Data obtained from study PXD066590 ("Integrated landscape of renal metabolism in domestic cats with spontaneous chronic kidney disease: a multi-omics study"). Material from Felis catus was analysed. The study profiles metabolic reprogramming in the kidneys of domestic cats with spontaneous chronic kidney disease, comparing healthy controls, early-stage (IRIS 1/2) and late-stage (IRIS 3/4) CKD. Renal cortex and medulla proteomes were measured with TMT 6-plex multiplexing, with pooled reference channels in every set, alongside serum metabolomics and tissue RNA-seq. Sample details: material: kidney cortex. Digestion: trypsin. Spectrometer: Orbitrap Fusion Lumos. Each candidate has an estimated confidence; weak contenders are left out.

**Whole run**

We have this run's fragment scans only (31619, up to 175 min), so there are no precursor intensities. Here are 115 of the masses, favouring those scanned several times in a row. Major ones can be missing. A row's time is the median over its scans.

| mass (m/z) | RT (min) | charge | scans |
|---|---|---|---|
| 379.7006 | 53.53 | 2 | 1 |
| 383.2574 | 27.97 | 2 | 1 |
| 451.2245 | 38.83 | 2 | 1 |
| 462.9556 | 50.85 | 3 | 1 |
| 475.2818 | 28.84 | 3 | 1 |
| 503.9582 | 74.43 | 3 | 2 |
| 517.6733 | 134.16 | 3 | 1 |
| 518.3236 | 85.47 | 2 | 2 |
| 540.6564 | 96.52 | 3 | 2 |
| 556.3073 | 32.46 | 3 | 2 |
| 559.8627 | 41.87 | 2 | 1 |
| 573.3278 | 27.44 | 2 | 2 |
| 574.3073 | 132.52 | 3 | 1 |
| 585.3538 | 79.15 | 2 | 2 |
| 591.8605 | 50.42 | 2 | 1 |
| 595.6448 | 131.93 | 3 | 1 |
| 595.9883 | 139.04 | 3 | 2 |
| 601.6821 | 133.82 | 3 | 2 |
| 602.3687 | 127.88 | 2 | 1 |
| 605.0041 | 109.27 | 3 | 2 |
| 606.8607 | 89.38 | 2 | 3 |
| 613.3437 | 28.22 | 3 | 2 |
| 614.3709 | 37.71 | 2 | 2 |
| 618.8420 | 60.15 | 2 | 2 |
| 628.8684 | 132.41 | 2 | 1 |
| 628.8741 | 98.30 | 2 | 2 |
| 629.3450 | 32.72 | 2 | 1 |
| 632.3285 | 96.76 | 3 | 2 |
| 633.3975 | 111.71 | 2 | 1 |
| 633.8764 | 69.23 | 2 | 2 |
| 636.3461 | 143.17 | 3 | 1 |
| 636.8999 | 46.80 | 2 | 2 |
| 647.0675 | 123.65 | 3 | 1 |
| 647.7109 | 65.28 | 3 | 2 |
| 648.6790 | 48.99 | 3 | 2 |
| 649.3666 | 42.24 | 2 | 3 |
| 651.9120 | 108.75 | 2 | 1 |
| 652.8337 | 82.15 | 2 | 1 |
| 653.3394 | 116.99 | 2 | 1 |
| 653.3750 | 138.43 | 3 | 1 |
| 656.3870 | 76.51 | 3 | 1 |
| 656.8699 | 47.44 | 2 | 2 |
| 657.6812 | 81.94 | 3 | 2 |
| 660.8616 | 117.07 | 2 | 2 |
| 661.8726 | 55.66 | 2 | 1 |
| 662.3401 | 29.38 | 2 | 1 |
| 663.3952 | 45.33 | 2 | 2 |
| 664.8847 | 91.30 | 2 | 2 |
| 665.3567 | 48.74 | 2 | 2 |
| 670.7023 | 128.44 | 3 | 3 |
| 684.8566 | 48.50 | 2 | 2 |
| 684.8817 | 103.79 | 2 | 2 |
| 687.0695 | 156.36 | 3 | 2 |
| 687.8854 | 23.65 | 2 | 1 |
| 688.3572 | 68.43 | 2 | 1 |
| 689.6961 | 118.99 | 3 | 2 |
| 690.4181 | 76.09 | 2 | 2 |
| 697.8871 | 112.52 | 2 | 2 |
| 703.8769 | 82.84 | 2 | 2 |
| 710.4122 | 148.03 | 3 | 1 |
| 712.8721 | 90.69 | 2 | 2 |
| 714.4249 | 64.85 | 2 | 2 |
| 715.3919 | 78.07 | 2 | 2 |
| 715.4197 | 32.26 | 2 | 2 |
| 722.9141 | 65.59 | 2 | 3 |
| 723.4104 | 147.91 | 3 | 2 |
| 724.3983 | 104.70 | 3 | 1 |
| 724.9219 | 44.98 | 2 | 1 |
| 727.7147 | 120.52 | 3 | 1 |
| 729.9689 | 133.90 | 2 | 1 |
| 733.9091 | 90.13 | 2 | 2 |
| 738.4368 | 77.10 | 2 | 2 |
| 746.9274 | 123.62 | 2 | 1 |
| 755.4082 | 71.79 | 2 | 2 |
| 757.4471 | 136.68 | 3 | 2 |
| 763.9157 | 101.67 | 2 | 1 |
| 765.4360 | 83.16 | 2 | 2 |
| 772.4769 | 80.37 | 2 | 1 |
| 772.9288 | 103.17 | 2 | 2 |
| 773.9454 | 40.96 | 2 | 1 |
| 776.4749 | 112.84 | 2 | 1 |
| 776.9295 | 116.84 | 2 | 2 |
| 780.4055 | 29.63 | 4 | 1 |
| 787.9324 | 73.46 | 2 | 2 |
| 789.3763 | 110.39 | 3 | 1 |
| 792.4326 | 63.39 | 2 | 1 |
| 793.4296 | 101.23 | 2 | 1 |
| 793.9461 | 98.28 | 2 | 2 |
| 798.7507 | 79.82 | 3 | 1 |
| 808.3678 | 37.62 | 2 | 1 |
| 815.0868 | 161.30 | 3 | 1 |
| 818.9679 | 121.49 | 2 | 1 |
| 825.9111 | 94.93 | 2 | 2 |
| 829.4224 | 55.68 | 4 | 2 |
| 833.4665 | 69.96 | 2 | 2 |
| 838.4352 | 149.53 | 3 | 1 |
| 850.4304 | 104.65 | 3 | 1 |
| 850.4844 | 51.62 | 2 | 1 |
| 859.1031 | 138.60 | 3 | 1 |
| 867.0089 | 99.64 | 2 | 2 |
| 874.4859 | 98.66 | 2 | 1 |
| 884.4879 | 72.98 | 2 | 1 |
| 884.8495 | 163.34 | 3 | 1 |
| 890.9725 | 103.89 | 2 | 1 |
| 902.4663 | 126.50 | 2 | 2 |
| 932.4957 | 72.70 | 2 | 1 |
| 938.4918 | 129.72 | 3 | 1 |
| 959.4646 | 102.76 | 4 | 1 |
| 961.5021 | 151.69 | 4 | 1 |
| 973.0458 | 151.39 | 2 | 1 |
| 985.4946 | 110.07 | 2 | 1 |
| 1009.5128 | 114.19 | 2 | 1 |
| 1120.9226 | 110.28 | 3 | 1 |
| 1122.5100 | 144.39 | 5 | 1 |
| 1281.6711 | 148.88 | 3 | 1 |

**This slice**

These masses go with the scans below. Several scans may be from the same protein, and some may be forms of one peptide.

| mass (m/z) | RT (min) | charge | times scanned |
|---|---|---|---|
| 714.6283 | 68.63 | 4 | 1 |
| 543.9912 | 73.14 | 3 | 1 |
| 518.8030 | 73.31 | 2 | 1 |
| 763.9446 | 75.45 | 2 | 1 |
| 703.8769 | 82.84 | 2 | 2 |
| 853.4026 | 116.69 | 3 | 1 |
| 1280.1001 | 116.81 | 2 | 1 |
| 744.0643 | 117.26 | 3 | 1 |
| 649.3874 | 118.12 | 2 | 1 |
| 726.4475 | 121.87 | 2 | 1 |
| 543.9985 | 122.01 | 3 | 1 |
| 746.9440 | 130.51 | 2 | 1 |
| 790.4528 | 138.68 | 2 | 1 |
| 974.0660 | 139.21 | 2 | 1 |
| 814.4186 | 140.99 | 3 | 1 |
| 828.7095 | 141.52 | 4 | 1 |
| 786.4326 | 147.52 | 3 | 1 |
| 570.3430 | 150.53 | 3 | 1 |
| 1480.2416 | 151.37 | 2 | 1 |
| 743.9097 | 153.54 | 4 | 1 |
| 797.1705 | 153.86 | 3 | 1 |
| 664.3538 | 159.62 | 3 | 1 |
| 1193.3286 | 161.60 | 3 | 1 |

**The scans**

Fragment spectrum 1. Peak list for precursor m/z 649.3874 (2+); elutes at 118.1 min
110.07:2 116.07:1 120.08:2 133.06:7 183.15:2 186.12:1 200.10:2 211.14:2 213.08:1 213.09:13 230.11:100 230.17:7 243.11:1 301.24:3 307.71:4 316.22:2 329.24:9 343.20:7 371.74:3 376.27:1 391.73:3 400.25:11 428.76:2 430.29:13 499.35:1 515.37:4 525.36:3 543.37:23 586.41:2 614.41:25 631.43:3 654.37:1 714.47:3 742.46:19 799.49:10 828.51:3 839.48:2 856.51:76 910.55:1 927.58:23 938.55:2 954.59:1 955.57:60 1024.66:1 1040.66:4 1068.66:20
Putative IDs:
#1 [+229.1629]-VTIAQGGVLPN [very strong]
Fragment matches:
133.06  y1
183.15  internal-LP-CO
200.10  internal-AQ
211.14  internal-LP
213.09  y2-NH3
230.11  y2
230.17  whole tag
243.11  internal-QGG
301.24  a1
329.24  b1
343.20  y3
430.29  b2
515.37  a3
525.36  b3-H2O
543.37  b3
586.41  a4
614.41  b4
714.47  a5
742.46  b5
799.49  b6
828.51  a7
839.48  b7-NH3
856.51  b7
927.58  a8
938.55  b8-NH3
955.57  b8
1040.66  a9
1068.66  b9

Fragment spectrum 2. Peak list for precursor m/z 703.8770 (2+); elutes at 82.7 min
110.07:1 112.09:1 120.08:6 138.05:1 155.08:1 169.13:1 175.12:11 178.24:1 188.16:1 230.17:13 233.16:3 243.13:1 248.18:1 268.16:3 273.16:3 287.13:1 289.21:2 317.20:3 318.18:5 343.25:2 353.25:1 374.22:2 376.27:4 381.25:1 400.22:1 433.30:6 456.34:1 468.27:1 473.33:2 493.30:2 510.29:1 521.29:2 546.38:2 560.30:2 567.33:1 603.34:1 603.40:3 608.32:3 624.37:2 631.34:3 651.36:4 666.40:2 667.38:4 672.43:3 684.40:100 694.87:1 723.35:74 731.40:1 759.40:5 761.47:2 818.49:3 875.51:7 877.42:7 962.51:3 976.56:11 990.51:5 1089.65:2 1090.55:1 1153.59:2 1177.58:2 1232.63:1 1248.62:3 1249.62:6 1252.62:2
Putative IDs:
#1 [+229.1629]-SGFSDPGLLER [very strong]
Fragment matches:
112.09  immonium R-NH3
120.08  immonium F
155.08  internal-PG
175.12  y1
230.17  whole tag
243.13  internal-LE
268.16  internal-PGL
287.13  y2-NH3
289.21  a1
317.20  b1
374.22  b2
381.25  internal-PGLL
400.22  y7^2+
493.30  a3
510.29  internal-PGLLE
521.29  b3
608.32  b4
667.38  y6-NH3
684.40  y6
694.87  parent-H2O^2+
723.35  b5
877.42  b7
962.51  a8
990.51  b8
1090.55  y10
1232.63  b10

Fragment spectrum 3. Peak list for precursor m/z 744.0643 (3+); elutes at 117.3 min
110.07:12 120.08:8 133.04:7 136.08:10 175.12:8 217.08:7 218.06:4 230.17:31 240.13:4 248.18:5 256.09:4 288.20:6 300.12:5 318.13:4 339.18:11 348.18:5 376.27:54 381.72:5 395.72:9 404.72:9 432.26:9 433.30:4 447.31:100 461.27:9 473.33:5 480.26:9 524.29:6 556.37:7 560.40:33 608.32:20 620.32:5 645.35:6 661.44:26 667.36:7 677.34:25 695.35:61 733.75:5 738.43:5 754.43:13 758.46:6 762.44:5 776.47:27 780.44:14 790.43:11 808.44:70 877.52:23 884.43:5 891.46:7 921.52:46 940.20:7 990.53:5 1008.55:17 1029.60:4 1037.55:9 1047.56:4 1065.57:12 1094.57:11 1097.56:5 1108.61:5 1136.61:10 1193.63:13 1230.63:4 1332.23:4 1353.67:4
Putative IDs: unknown

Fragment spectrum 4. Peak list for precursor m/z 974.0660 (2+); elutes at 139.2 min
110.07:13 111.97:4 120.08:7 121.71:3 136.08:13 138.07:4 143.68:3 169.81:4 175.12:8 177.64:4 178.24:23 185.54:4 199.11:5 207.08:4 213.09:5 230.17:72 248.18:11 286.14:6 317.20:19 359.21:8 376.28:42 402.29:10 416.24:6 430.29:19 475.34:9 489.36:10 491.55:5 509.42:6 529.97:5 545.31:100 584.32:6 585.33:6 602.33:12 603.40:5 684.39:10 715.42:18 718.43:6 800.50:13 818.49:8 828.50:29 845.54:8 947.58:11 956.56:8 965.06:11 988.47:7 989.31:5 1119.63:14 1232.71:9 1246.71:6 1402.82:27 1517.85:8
Putative IDs:
#1 [+229.1629]-SIN[+0.9840]GILFPGGSANLK[+229.1629] [very strong]
Fragment matches:
120.08  immonium F
230.17  whole tag
286.14  internal-IN[+0.9840]G
317.20  b1
376.28  y1
402.29  a2
430.29  b2
489.36  y2
545.31  b3
584.32  b4-H2O
602.33  b4
603.40  y3
715.42  b5
800.50  a6
818.49  y6
828.50  b6
965.06  parent-H2O^2+
1119.63  y9
1232.71  y10
1402.82  y12
1517.85  y13

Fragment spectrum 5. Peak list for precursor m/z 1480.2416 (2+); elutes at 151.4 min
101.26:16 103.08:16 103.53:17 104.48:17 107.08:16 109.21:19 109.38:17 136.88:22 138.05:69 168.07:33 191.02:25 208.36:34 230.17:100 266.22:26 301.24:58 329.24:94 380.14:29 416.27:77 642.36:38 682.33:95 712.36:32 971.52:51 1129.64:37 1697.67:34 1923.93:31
Putative IDs:
#1 [+229.1629]-VSPETIDSVVVGNVFQSSSDAAYMAR isolated at M+1 [weak]
Fragment matches:
230.17  whole tag
301.24  a1
329.24  b1
416.27  b2
642.36  b4
682.33  y6
971.52  b7

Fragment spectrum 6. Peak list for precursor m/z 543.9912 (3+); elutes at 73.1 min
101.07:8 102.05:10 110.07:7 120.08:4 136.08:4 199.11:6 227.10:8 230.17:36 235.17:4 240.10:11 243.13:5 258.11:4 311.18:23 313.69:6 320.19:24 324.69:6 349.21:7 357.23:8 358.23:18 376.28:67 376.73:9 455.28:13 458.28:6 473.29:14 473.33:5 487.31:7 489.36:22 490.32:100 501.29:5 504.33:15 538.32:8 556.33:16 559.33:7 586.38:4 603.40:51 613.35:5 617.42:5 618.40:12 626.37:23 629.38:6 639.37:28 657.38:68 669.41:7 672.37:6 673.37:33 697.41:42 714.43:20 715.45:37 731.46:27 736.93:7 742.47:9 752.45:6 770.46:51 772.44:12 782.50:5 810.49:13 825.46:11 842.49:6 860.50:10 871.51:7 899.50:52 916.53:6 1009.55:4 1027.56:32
Putative IDs:
#1 [+229.1629]-PQTTLEQLNK[+229.1629] [very strong]
Fragment matches:
101.07  immonium Q
102.05  immonium E
230.17  whole tag
240.10  internal-EQ-H2O
243.13  internal-LE
258.11  internal-EQ
376.28  y1
455.28  b2
473.29  y2-NH3
490.32  y2
538.32  parent-NH3^3+
556.33  b3
586.38  y3-NH3
603.40  y3
629.38  a4
639.37  b4-H2O
657.38  b4
714.43  y4-NH3
731.46  y4
742.47  a5
752.45  b5-H2O
770.46  b5
842.49  y5-H2O
860.50  y5
871.51  a6
899.50  b6
1009.55  b7-H2O
1027.56  b7

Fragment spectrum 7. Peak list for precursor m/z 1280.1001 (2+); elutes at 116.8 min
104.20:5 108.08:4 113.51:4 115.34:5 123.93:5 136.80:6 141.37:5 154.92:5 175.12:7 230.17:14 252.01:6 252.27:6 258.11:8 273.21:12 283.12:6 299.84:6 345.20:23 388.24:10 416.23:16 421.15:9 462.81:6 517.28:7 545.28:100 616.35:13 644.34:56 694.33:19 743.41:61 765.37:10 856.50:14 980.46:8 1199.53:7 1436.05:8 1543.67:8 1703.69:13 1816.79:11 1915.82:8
Putative IDs:
#1 [+229.1629]-DAEVVLC[+57.0215]GGTESMSQAPYC[+57.0215]VR isolated at M+1 [strong]
Fragment matches:
175.12  y1
230.17  whole tag
345.20  b1
388.24  a2
416.23  b2
421.15  internal-PYC[+57.0215]
517.28  a3
545.28  b3
616.35  a4
644.34  b4
694.33  y5
743.41  b5
765.37  y6
856.50  b6
980.46  y8

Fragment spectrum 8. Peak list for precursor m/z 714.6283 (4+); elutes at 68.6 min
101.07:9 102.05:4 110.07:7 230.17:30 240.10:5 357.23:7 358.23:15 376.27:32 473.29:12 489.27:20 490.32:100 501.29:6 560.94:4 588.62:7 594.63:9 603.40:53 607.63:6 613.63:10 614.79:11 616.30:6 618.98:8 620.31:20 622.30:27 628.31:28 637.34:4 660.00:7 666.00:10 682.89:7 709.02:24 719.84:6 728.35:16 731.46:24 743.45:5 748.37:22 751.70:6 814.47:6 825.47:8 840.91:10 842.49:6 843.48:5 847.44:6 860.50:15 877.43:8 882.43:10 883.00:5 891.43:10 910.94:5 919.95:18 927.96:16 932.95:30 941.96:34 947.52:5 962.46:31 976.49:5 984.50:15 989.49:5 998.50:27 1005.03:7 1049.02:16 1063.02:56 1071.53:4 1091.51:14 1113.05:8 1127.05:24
Relative to scan 6, the neutral mass is about 1225.53 Da heavier. The peaks in common include that scan's y1, y2, y3, y4 and y5.
Putative IDs:
#1 [+229.1629]-QMMQVDEHARPQTTLEQLNK[+229.1629] [very strong]
Fragment matches:
101.07  immonium Q
102.05  immonium E
110.07  immonium H
230.17  whole tag
358.23  b1
376.27  y1
473.29  y2-NH3
489.27  b2
490.32  y2
560.94  b12^3+
594.63  b13^3+
603.40  y3
614.79  b8^2+
620.31  b3
628.31  b14^3+
666.00  b15^3+
709.02  b16^3+
719.84  b10-NH3^2+
728.35  b10^2+
731.46  y4
748.37  b4
751.70  b17^3+
814.47  y12^2+
840.91  b12^2+
842.49  y5-H2O
843.48  y5-NH3
847.44  b5
860.50  y5
882.43  b13-H2O^2+
883.00  y13^2+
891.43  b13^2+
932.95  b14-H2O^2+
941.96  b14^2+
947.52  y14^2+
962.46  b6
989.49  b15-H2O^2+
998.50  b15^2+
1005.03  y15^2+
1063.02  b16^2+
1091.51  b7
1127.05  b17^2+

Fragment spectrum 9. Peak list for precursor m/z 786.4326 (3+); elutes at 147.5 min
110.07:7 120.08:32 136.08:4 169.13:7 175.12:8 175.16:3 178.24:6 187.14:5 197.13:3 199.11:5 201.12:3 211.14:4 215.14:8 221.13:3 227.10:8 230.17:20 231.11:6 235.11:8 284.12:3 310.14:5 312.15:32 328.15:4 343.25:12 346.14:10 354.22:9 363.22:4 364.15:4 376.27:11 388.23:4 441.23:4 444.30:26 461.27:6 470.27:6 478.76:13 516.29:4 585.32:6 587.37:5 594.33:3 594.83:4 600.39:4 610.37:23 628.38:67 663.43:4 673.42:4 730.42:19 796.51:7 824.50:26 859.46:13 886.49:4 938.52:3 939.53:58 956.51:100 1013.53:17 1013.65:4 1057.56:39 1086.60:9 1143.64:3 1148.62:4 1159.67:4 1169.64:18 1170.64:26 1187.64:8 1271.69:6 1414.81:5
Putative IDs:
#1 [+229.1629]-LTPSPVDFTITPETLQNVR [very strong]
Fragment matches:
120.08  immonium F
169.13  internal-PV-CO
175.12  y1
187.14  internal-TI-CO
197.13  internal-PV
199.11  internal-TP
215.14  internal-TI
227.10  internal-PE
230.17  whole tag
310.14  internal-TPE-H2O
312.15  internal-PVD
328.15  internal-TPE
343.25  b1
346.14  internal-DFT-H2O
364.15  internal-DFT
388.23  y3
441.23  internal-ITPE
444.30  b2
478.76  y8^2+
516.29  y4
600.39  a4
610.37  b4-H2O
628.38  b4
730.42  y6
796.51  a6
824.50  b6
859.46  y7
939.53  b7
956.51  y8
1057.56  y9
1086.60  b8
1169.64  b9-H2O
1170.64  y10
1187.64  b9
1271.69  y11

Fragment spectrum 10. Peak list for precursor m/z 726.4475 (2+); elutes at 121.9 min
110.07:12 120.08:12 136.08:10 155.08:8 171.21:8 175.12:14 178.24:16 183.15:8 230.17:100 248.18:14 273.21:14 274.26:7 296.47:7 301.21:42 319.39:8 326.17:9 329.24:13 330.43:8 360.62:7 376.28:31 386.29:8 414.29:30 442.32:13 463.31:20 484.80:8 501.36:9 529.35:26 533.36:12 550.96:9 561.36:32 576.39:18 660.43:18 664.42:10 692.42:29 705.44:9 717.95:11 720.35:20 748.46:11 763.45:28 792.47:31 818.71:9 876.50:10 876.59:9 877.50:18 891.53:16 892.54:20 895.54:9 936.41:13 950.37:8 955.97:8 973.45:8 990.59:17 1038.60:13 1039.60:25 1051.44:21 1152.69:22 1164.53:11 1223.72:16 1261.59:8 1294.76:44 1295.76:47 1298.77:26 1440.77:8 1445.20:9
Putative IDs:
#1 [+229.1629]-ALFVSELSK[+229.1629] [very strong]
Fragment matches:
120.08  immonium F
230.17  whole tag
273.21  a1
301.21  b1
376.28  y1
386.29  a2
414.29  b2
463.31  y2
533.36  a3
561.36  b3
576.39  y3
660.43  b4
705.44  y4
792.47  y5
876.50  b6
891.53  y6
1038.60  y7

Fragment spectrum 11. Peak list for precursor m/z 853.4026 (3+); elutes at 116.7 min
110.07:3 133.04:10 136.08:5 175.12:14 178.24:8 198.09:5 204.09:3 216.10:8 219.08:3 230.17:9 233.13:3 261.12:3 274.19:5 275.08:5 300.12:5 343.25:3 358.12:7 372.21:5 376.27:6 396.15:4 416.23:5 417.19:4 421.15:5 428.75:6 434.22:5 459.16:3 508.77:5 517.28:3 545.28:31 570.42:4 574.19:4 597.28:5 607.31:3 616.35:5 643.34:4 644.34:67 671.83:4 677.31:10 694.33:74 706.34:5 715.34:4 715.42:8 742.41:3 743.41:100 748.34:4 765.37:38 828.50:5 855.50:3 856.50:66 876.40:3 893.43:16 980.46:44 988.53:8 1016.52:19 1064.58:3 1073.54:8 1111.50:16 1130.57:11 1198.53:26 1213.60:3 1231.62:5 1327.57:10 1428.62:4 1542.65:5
Putative IDs:
#1 [+229.1629]-DAEVVLC[+57.0215]GGTESMSQAPYC[+57.0215]VR [very strong]
Fragment matches:
133.04  immonium C(cam)
136.08  immonium Y
175.12  y1
198.09  internal-SQ-H2O
216.10  internal-SQ
219.08  internal-SM
230.17  whole tag
233.13  internal-PY-CO
261.12  internal-PY
274.19  y2
275.08  internal-C[+57.0215]GG
416.23  b2
417.19  y3-NH3
421.15  internal-PYC[+57.0215]
434.22  y3
517.28  a3
545.28  b3
597.28  y4
616.35  a4
644.34  b4
677.31  y5-NH3
694.33  y5
715.42  a5
743.41  b5
748.34  y6-NH3
765.37  y6
828.50  a6
856.50  b6
876.40  y7-NH3
893.43  y7
980.46  y8
988.53  a7
1016.52  b7
1073.54  b8
1111.50  y9
1130.57  b9
1198.53  y10
1213.60  b10-H2O
1231.62  b10
1327.57  y11
1428.62  y12
1542.65  y14

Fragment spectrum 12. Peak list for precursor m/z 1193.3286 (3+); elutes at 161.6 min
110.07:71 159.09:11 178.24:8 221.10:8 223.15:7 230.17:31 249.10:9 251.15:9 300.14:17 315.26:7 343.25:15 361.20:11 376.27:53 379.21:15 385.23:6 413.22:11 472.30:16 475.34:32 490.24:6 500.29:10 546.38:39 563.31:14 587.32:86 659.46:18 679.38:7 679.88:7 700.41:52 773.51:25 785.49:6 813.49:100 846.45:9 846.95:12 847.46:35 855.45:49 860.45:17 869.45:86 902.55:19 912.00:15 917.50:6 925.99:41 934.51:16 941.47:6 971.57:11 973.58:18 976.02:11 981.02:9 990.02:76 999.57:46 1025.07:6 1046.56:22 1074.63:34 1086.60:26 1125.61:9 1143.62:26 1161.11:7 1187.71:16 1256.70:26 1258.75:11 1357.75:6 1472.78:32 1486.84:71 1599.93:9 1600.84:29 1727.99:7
Putative IDs:
#1 [+229.1629]-LEDILWSGLTDQHIQLPMAITAENLAVK[+229.1629] [very strong]
Fragment matches:
110.07  immonium H
159.09  immonium W
223.15  internal-HI-CO
230.17  whole tag
251.15  internal-HI
300.14  internal-PMA
315.26  a1
343.25  b1
376.27  y1
379.21  internal-QHI
413.22  internal-LPMA
472.30  b2
475.34  y2
500.29  internal-ILWS
546.38  y3
587.32  b3
659.46  y4
700.41  b4
773.51  y5
785.49  a5
813.49  b5
860.45  b13-H2O^2+
869.45  b13^2+
902.55  y6
925.99  b14^2+
971.57  a6
973.58  y7
981.02  b15-H2O^2+
990.02  b15^2+
999.57  b6
1046.56  b16^2+
1074.63  y8
1086.60  b7
1125.61  b8-H2O
1143.62  b8
1187.71  y9
1256.70  b9
1258.75  y10
1357.75  b10
1472.78  b11
1486.84  y12
1599.93  y13
1600.84  b12
1727.99  y14

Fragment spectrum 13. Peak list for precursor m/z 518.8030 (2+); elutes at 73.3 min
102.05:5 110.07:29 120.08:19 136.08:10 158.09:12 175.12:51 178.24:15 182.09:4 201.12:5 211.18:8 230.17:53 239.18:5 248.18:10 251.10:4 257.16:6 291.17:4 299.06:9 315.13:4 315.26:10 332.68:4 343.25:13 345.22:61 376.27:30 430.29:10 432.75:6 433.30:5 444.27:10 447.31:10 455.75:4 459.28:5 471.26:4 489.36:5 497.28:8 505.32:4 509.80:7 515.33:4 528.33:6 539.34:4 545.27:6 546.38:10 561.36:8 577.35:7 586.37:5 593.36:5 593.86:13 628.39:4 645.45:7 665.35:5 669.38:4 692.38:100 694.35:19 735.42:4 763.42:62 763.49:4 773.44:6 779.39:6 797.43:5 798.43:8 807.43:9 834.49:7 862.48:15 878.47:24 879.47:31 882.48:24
Putative IDs:
#1 [+229.1629]-LSFDAVR [very strong]
Fragment matches:
120.08  immonium F
158.09  y1-NH3
175.12  y1
230.17  whole tag
257.16  y2-NH3
315.26  a1
343.25  b1
345.22  y3
430.29  b2
509.80  parent-H2O^2+
577.35  b3
692.38  b4
694.35  y6
735.42  a5
763.42  b5
834.49  a6
862.48  b6

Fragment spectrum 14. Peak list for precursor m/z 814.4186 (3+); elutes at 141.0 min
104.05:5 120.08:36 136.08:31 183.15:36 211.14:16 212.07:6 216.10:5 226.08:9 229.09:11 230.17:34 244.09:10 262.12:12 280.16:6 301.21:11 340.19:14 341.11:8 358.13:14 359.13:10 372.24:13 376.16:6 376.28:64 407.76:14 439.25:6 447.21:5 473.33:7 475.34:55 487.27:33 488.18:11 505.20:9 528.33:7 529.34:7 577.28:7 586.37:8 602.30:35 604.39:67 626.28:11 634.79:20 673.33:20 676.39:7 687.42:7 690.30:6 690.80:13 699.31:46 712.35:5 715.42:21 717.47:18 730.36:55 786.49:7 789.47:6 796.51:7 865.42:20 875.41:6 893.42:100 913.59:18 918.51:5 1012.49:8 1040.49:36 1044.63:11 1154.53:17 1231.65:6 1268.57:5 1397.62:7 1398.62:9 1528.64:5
Putative IDs:
#1 [+229.1629]-AAN[+0.9840]DAGYFNNEMVPIEVK[+229.1629] [very strong]
Fragment matches:
104.05  immonium M
120.08  immonium F
136.08  immonium Y
183.15  internal-PI-CO
211.14  internal-PI
216.10  internal-NE-CO
226.08  internal-NE-H2O
229.09  internal-NN
230.17  whole tag
244.09  internal-NE
262.12  internal-FN
301.21  b1
340.19  internal-PIE
358.13  internal-NNE
372.24  b2
376.16  internal-FNN
376.28  y1
407.76  y5^2+
439.25  internal-VPIE
475.34  y2
487.27  b3
505.20  internal-FNNE
586.37  y3-H2O
602.30  b4
604.39  y3
673.33  b5
712.35  b6-H2O
717.47  y4
730.36  b6
796.51  y5-H2O
865.42  a7
875.41  b7-H2O
893.42  b7
913.59  y6
1012.49  a8
1040.49  b8
1044.63  y7
1154.53  b9
1268.57  b10
1397.62  b11
1398.62  b11 M+1
1528.64  b12

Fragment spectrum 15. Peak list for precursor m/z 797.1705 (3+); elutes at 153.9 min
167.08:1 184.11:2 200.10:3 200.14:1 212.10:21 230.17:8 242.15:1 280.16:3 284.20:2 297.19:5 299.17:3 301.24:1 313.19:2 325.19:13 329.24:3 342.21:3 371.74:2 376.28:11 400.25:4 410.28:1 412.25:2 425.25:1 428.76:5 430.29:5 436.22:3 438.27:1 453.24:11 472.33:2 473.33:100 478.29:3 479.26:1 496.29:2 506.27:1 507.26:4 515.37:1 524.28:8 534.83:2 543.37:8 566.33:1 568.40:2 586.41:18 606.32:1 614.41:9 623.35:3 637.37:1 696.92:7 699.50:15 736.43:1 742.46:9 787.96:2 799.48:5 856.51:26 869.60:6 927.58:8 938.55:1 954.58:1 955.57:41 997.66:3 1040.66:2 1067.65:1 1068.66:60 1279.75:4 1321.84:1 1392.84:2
Relative to scan 1, the neutral mass is about 1091.73 Da heavier. The peaks in common include scan 1's b2, b3, b4, b5, b6, b7, b8 and b9. Shifted by that mass: that scan's y2 to 1321.84 (y10 here).
Putative IDs:
#1 [+229.1629]-VTIAQGGVLPNIQAVLLPK[+229.1629] [very strong]
Fragment matches:
184.11  internal-PN-CO
200.10  internal-AQ
212.10  internal-PN
230.17  whole tag
242.15  internal-IQ
284.20  internal-AVL
299.17  internal-QAV
301.24  a1
313.19  internal-IAQ
325.19  internal-LPN
329.24  b1
376.28  y1
412.25  internal-IQAV
430.29  b2
438.27  internal-LPNI
453.24  internal-PNIQ
473.33  y2
515.37  a3
524.28  internal-PNIQA
543.37  b3
568.40  y3-H2O
586.41  y3
614.41  b4
623.35  internal-PNIQAV
699.50  y4
742.46  b5
799.48  b6
856.51  b7
869.60  y6
927.58  a8
938.55  b8-NH3
955.57  b8
997.66  y7
1040.66  a9
1068.66  b9
1279.75  b11
1321.84  y10
1392.84  b12

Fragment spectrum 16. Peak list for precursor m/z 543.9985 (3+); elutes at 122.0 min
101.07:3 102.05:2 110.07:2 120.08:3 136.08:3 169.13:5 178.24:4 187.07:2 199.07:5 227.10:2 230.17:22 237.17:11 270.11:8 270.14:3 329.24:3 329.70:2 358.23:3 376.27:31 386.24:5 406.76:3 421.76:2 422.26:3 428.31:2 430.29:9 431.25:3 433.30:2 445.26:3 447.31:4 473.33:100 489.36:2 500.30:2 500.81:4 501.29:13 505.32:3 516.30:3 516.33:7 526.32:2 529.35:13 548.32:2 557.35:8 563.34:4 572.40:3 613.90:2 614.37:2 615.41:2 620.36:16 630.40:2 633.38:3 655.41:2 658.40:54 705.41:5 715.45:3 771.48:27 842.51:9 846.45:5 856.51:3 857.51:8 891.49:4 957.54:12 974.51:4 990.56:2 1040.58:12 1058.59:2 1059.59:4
Putative IDs:
#1 [+229.1629]-SLVEIADTVPK[+229.1629] [very strong]
Fragment matches:
102.05  immonium E
187.07  internal-AD
230.17  whole tag
237.17  y2^2+
376.27  y1
430.29  b2
473.33  y2
529.35  b3
572.40  y3
630.40  a4
658.40  b4
771.48  b5
842.51  b6
957.54  b7
1040.58  b8-H2O
1058.59  b8

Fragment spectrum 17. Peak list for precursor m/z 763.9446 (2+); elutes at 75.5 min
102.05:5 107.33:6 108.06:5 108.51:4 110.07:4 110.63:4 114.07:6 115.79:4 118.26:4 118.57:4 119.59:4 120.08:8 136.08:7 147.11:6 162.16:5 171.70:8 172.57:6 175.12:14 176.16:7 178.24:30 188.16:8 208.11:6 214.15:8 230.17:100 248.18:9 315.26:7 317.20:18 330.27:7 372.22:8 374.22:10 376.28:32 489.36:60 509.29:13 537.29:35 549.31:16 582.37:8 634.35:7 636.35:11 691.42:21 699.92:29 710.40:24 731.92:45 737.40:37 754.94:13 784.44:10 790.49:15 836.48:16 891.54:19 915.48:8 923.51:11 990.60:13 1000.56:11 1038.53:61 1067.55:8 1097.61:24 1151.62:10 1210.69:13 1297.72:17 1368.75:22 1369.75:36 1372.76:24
Putative IDs:
#1 [+229.1629]-SGYVTVSDIK[+229.1629] [very strong]
Fragment matches:
136.08  immonium Y
230.17  whole tag
317.20  b1
374.22  b2
376.28  y1
489.36  y2
509.29  a3
537.29  b3
636.35  b4
691.42  y4
737.40  b5
754.94  parent-H2O^2+
790.49  y5
836.48  b6
891.54  y6
923.51  b7
990.60  y7
1038.53  b8
1151.62  b9
1210.69  y9

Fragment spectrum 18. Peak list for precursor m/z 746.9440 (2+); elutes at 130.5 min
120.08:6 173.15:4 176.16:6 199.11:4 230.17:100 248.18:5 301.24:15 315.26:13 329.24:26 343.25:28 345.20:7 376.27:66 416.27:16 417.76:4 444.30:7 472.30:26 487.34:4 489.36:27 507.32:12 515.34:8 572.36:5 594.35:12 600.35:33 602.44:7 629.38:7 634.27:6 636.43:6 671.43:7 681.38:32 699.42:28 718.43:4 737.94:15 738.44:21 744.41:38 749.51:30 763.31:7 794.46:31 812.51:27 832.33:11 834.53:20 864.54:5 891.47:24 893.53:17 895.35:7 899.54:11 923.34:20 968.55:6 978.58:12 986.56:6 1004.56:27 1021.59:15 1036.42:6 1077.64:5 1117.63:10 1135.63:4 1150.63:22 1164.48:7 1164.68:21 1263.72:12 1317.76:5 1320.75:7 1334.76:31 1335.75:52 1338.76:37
Putative IDs:
#1 [+229.1629]-LEQVLSSMK[+229.1629] [very strong]
Fragment matches:
230.17  whole tag
315.26  a1
343.25  b1
376.27  y1
444.30  a2
472.30  b2
507.32  y2
572.36  a3
594.35  y3
600.35  b3
671.43  a4
681.38  y4
699.42  b4
794.46  y5
812.51  b5
893.53  y6
899.54  b6
986.56  b7
1004.56  y7-NH3
1021.59  y7
1150.63  y8

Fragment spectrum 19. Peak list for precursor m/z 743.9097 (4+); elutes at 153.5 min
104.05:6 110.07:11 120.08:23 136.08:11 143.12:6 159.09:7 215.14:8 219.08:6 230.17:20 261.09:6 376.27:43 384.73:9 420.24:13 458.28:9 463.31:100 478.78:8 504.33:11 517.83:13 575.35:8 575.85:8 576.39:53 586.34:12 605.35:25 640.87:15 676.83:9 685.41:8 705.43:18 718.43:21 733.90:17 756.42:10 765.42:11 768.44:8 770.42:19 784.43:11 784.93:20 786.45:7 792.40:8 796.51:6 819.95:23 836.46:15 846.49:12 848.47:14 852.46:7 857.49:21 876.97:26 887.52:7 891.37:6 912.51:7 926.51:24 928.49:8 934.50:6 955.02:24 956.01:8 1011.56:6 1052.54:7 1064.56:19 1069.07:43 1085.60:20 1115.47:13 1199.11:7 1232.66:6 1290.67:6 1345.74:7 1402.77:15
Putative IDs:
#1 [+229.1629]-LGADVTAVEFLGHVGGVGIDMEISK[+229.1629] [very strong]
Fragment matches:
104.05  immonium M
110.07  immonium H
120.08  immonium F
230.17  whole tag
261.09  internal-ME
376.27  y1
463.31  y2
576.39  y3
586.34  b4
685.41  b5
705.43  y4
768.44  b6-H2O
770.42  b13^2+
786.45  b6
819.95  b14^2+
848.47  b15^2+
857.49  b7
876.97  b16^2+
926.51  b17^2+
955.02  b18^2+
1011.56  b19^2+
1069.07  b20^2+
1085.60  b9
1199.11  b22^2+
1232.66  b10
1345.74  b11
1402.77  b12

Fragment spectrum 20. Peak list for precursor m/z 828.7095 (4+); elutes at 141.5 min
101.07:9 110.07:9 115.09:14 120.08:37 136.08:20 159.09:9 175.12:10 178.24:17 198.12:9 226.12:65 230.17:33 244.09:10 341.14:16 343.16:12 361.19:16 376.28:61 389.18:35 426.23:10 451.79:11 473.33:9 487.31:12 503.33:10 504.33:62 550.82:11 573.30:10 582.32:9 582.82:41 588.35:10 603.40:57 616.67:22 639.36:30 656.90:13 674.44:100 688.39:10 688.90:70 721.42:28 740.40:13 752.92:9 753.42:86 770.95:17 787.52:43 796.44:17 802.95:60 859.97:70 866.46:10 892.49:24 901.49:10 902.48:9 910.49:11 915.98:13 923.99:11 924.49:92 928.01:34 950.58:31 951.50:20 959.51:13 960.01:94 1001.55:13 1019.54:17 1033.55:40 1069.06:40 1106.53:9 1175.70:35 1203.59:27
Putative IDs:
#1 [+229.1629]-SLK[+229.1629]DM[+15.9949]DLVEVNEAFAPQYLAVQK[+229.1629] [very strong]
Fragment matches:
101.07  immonium Q
120.08  immonium F
136.08  immonium Y
198.12  internal-PQ-CO
226.12  internal-PQ
230.17  whole tag
244.09  internal-NE
343.16  internal-EVN
376.28  y1
389.18  internal-PQY
451.79  b4^2+
487.31  y2-NH3
504.33  y2
573.30  internal-PQYLA
582.82  b6^2+
588.35  y8^2+
603.40  y3
639.36  b7^2+
674.44  y4
688.90  b8^2+
753.42  b9^2+
787.52  y5
802.95  b10^2+
859.97  b11^2+
915.98  b12-NH3^2+
924.49  b12^2+
950.58  y6
951.50  b13-NH3^2+
959.51  y15-H2O^2+
960.01  b13^2+
1033.55  b14^2+
1069.06  b15^2+
1175.70  y8

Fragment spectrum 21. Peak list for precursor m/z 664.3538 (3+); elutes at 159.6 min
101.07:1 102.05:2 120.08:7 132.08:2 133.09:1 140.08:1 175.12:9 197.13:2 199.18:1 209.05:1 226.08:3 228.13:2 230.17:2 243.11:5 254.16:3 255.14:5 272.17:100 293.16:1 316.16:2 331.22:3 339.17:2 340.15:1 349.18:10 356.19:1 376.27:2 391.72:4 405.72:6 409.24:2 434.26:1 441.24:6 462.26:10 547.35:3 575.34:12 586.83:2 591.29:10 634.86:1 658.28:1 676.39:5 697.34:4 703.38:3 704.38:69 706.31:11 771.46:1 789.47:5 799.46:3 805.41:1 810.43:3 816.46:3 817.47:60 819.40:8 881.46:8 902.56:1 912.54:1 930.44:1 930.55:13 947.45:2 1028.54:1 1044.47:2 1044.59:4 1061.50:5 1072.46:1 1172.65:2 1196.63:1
Putative IDs:
#1 [+229.1629]-TMLELINQLDGFDPR [very strong]
Fragment matches:
101.07  immonium Q
102.05  immonium E
120.08  immonium F
175.12  y1
228.13  internal-IN
230.17  whole tag
243.11  internal-NQ
254.16  y2-H2O
255.14  y2-NH3
272.17  y2
331.22  b1
356.19  internal-INQ
434.26  a2
462.26  b2
547.35  a3
575.34  b3
591.29  y5
676.39  a4
704.38  b4
706.31  y6
789.47  a5
799.46  b5-H2O
817.47  b5
819.40  y7
902.56  a6
912.54  b6-H2O
930.55  b6
947.45  y8
1044.47  y9-NH3
1044.59  b7
1061.50  y9
1172.65  b8

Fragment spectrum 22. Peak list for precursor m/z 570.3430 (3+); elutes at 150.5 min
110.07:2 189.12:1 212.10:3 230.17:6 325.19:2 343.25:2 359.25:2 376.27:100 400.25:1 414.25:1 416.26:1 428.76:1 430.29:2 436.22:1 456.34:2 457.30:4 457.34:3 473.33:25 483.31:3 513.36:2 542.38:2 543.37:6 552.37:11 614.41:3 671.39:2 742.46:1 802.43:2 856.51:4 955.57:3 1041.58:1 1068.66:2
Against scan 1, the neutral mass is about 411.25 Da heavier. Recurring here: scan 1's b2, b3, b4, b5, b7, b8 and b9.
Putative IDs:
#1 [+229.1629]-VTIAQGGVLPNIQAV [strong]
Fragment matches:
189.12  y2
230.17  whole tag
430.29  b2
543.37  b3
614.41  b4
742.46  b5
856.51  b7
955.57  b8
1068.66  b9

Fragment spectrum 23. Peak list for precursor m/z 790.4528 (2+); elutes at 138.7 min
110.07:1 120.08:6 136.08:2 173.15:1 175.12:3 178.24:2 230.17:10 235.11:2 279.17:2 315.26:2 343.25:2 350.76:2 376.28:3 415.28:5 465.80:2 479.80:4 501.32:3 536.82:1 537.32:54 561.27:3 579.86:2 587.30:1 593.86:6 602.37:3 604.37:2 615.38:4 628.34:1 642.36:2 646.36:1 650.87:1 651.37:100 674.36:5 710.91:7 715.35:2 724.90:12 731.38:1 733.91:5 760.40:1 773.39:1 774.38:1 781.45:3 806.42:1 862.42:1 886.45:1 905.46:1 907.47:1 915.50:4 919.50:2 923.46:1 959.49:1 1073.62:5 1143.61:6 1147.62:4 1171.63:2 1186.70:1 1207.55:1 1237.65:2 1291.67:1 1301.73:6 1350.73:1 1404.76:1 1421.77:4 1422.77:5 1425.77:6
Putative IDs:
#1 [+229.1629]-LK[+229.1629]EEDLDFL [very strong]
Fragment matches:
120.08  immonium F
230.17  whole tag
279.17  y2
315.26  a1
343.25  b1
479.80  b4^2+
537.32  b5^2+
593.86  b6^2+
642.36  b7-H2O^2+
651.37  b7^2+
724.90  b8^2+
731.38  internal-K[+229.1629]EED
781.45  parent-H2O^2+
1073.62  b5
1186.70  b6
1237.65  y8
1301.73  b7

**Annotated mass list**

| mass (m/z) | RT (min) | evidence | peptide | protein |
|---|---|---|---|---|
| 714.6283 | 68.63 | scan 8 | [+229.1629]-QMMQVDEHARPQTTLEQLNK[+229.1629] | ACAA2 |
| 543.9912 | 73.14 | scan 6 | [+229.1629]-PQTTLEQLNK[+229.1629] | ACAA2 |
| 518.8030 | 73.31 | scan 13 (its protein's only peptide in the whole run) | [+229.1629]-LSFDAVR | STIM1 (rests on one peptide) |
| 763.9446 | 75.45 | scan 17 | [+229.1629]-SGYVTVSDIK[+229.1629] | SNF8 |
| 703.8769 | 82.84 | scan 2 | [+229.1629]-SGFSDPGLLER | SAMHD1 |
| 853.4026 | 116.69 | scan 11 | [+229.1629]-DAEVVLC[+57.0215]GGTESMSQAPYC[+57.0215]VR | ACAA2 |
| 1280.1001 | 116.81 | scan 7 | [+229.1629]-DAEVVLC[+57.0215]GGTESMSQAPYC[+57.0215]VR isolated at M+1 | ACAA2 |
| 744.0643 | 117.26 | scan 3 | unknown | - |
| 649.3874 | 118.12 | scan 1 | [+229.1629]-VTIAQGGVLPN | H2AC19 |
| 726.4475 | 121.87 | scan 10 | [+229.1629]-ALFVSELSK[+229.1629] | CFB |
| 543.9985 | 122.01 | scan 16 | [+229.1629]-SLVEIADTVPK[+229.1629] | IPO5 |
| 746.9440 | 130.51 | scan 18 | [+229.1629]-LEQVLSSMK[+229.1629] | IDH3B |
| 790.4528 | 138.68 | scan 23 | [+229.1629]-LK[+229.1629]EEDLDFL | CFB |
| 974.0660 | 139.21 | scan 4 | [+229.1629]-SIN[+0.9840]GILFPGGSANLK[+229.1629] | GGH |
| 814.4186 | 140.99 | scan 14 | [+229.1629]-AAN[+0.9840]DAGYFNNEMVPIEVK[+229.1629] | ACAA2 |
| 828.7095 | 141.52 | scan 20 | [+229.1629]-SLK[+229.1629]DM[+15.9949]DLVEVNEAFAPQYLAVQK[+229.1629] | ACAA2 |
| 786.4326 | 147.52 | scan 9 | [+229.1629]-LTPSPVDFTITPETLQNVR | VPS26C |
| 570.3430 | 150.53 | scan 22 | [+229.1629]-VTIAQGGVLPNIQAV | H2AC19 |
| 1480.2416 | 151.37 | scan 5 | [+229.1629]-VSPETIDSVVVGNVFQSSSDAAYMAR isolated at M+1 (uncertain) | ACAA2, if the peptide is right |
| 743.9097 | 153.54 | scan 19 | [+229.1629]-LGADVTAVEFLGHVGGVGIDMEISK[+229.1629] | DLD |
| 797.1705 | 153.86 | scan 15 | [+229.1629]-VTIAQGGVLPNIQAVLLPK[+229.1629] | H2AC19 |
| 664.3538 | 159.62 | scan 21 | [+229.1629]-TMLELINQLDGFDPR | PSMC2 |
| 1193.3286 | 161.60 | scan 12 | [+229.1629]-LEDILWSGLTDQHIQLPMAITAENLAVK[+229.1629] | ACAA2 |

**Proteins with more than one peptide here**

- Scans 1, 15 and 22: 3 peptides of Histone H2A (H2AC19, A0ABI8A933). These scans cover residues 101-119 of its 191 residues.
- Scans 6, 7, 8, 11, 12, 14 and 20: 6 peptides of Acetyl-CoA acyltransferase 2 (ACAA2, A0ABI7Y556). These scans cover residues 110-130, 144-171, 192-209, 215-234 and 310-332 of its 397 residues. Scan 5 may belong here too.
- Scans 10 and 23: 2 peptides of Complement factor B (CFB, A0ABI7YSR0). These scans cover residues 630-638 and 759-767 of its 767 residues.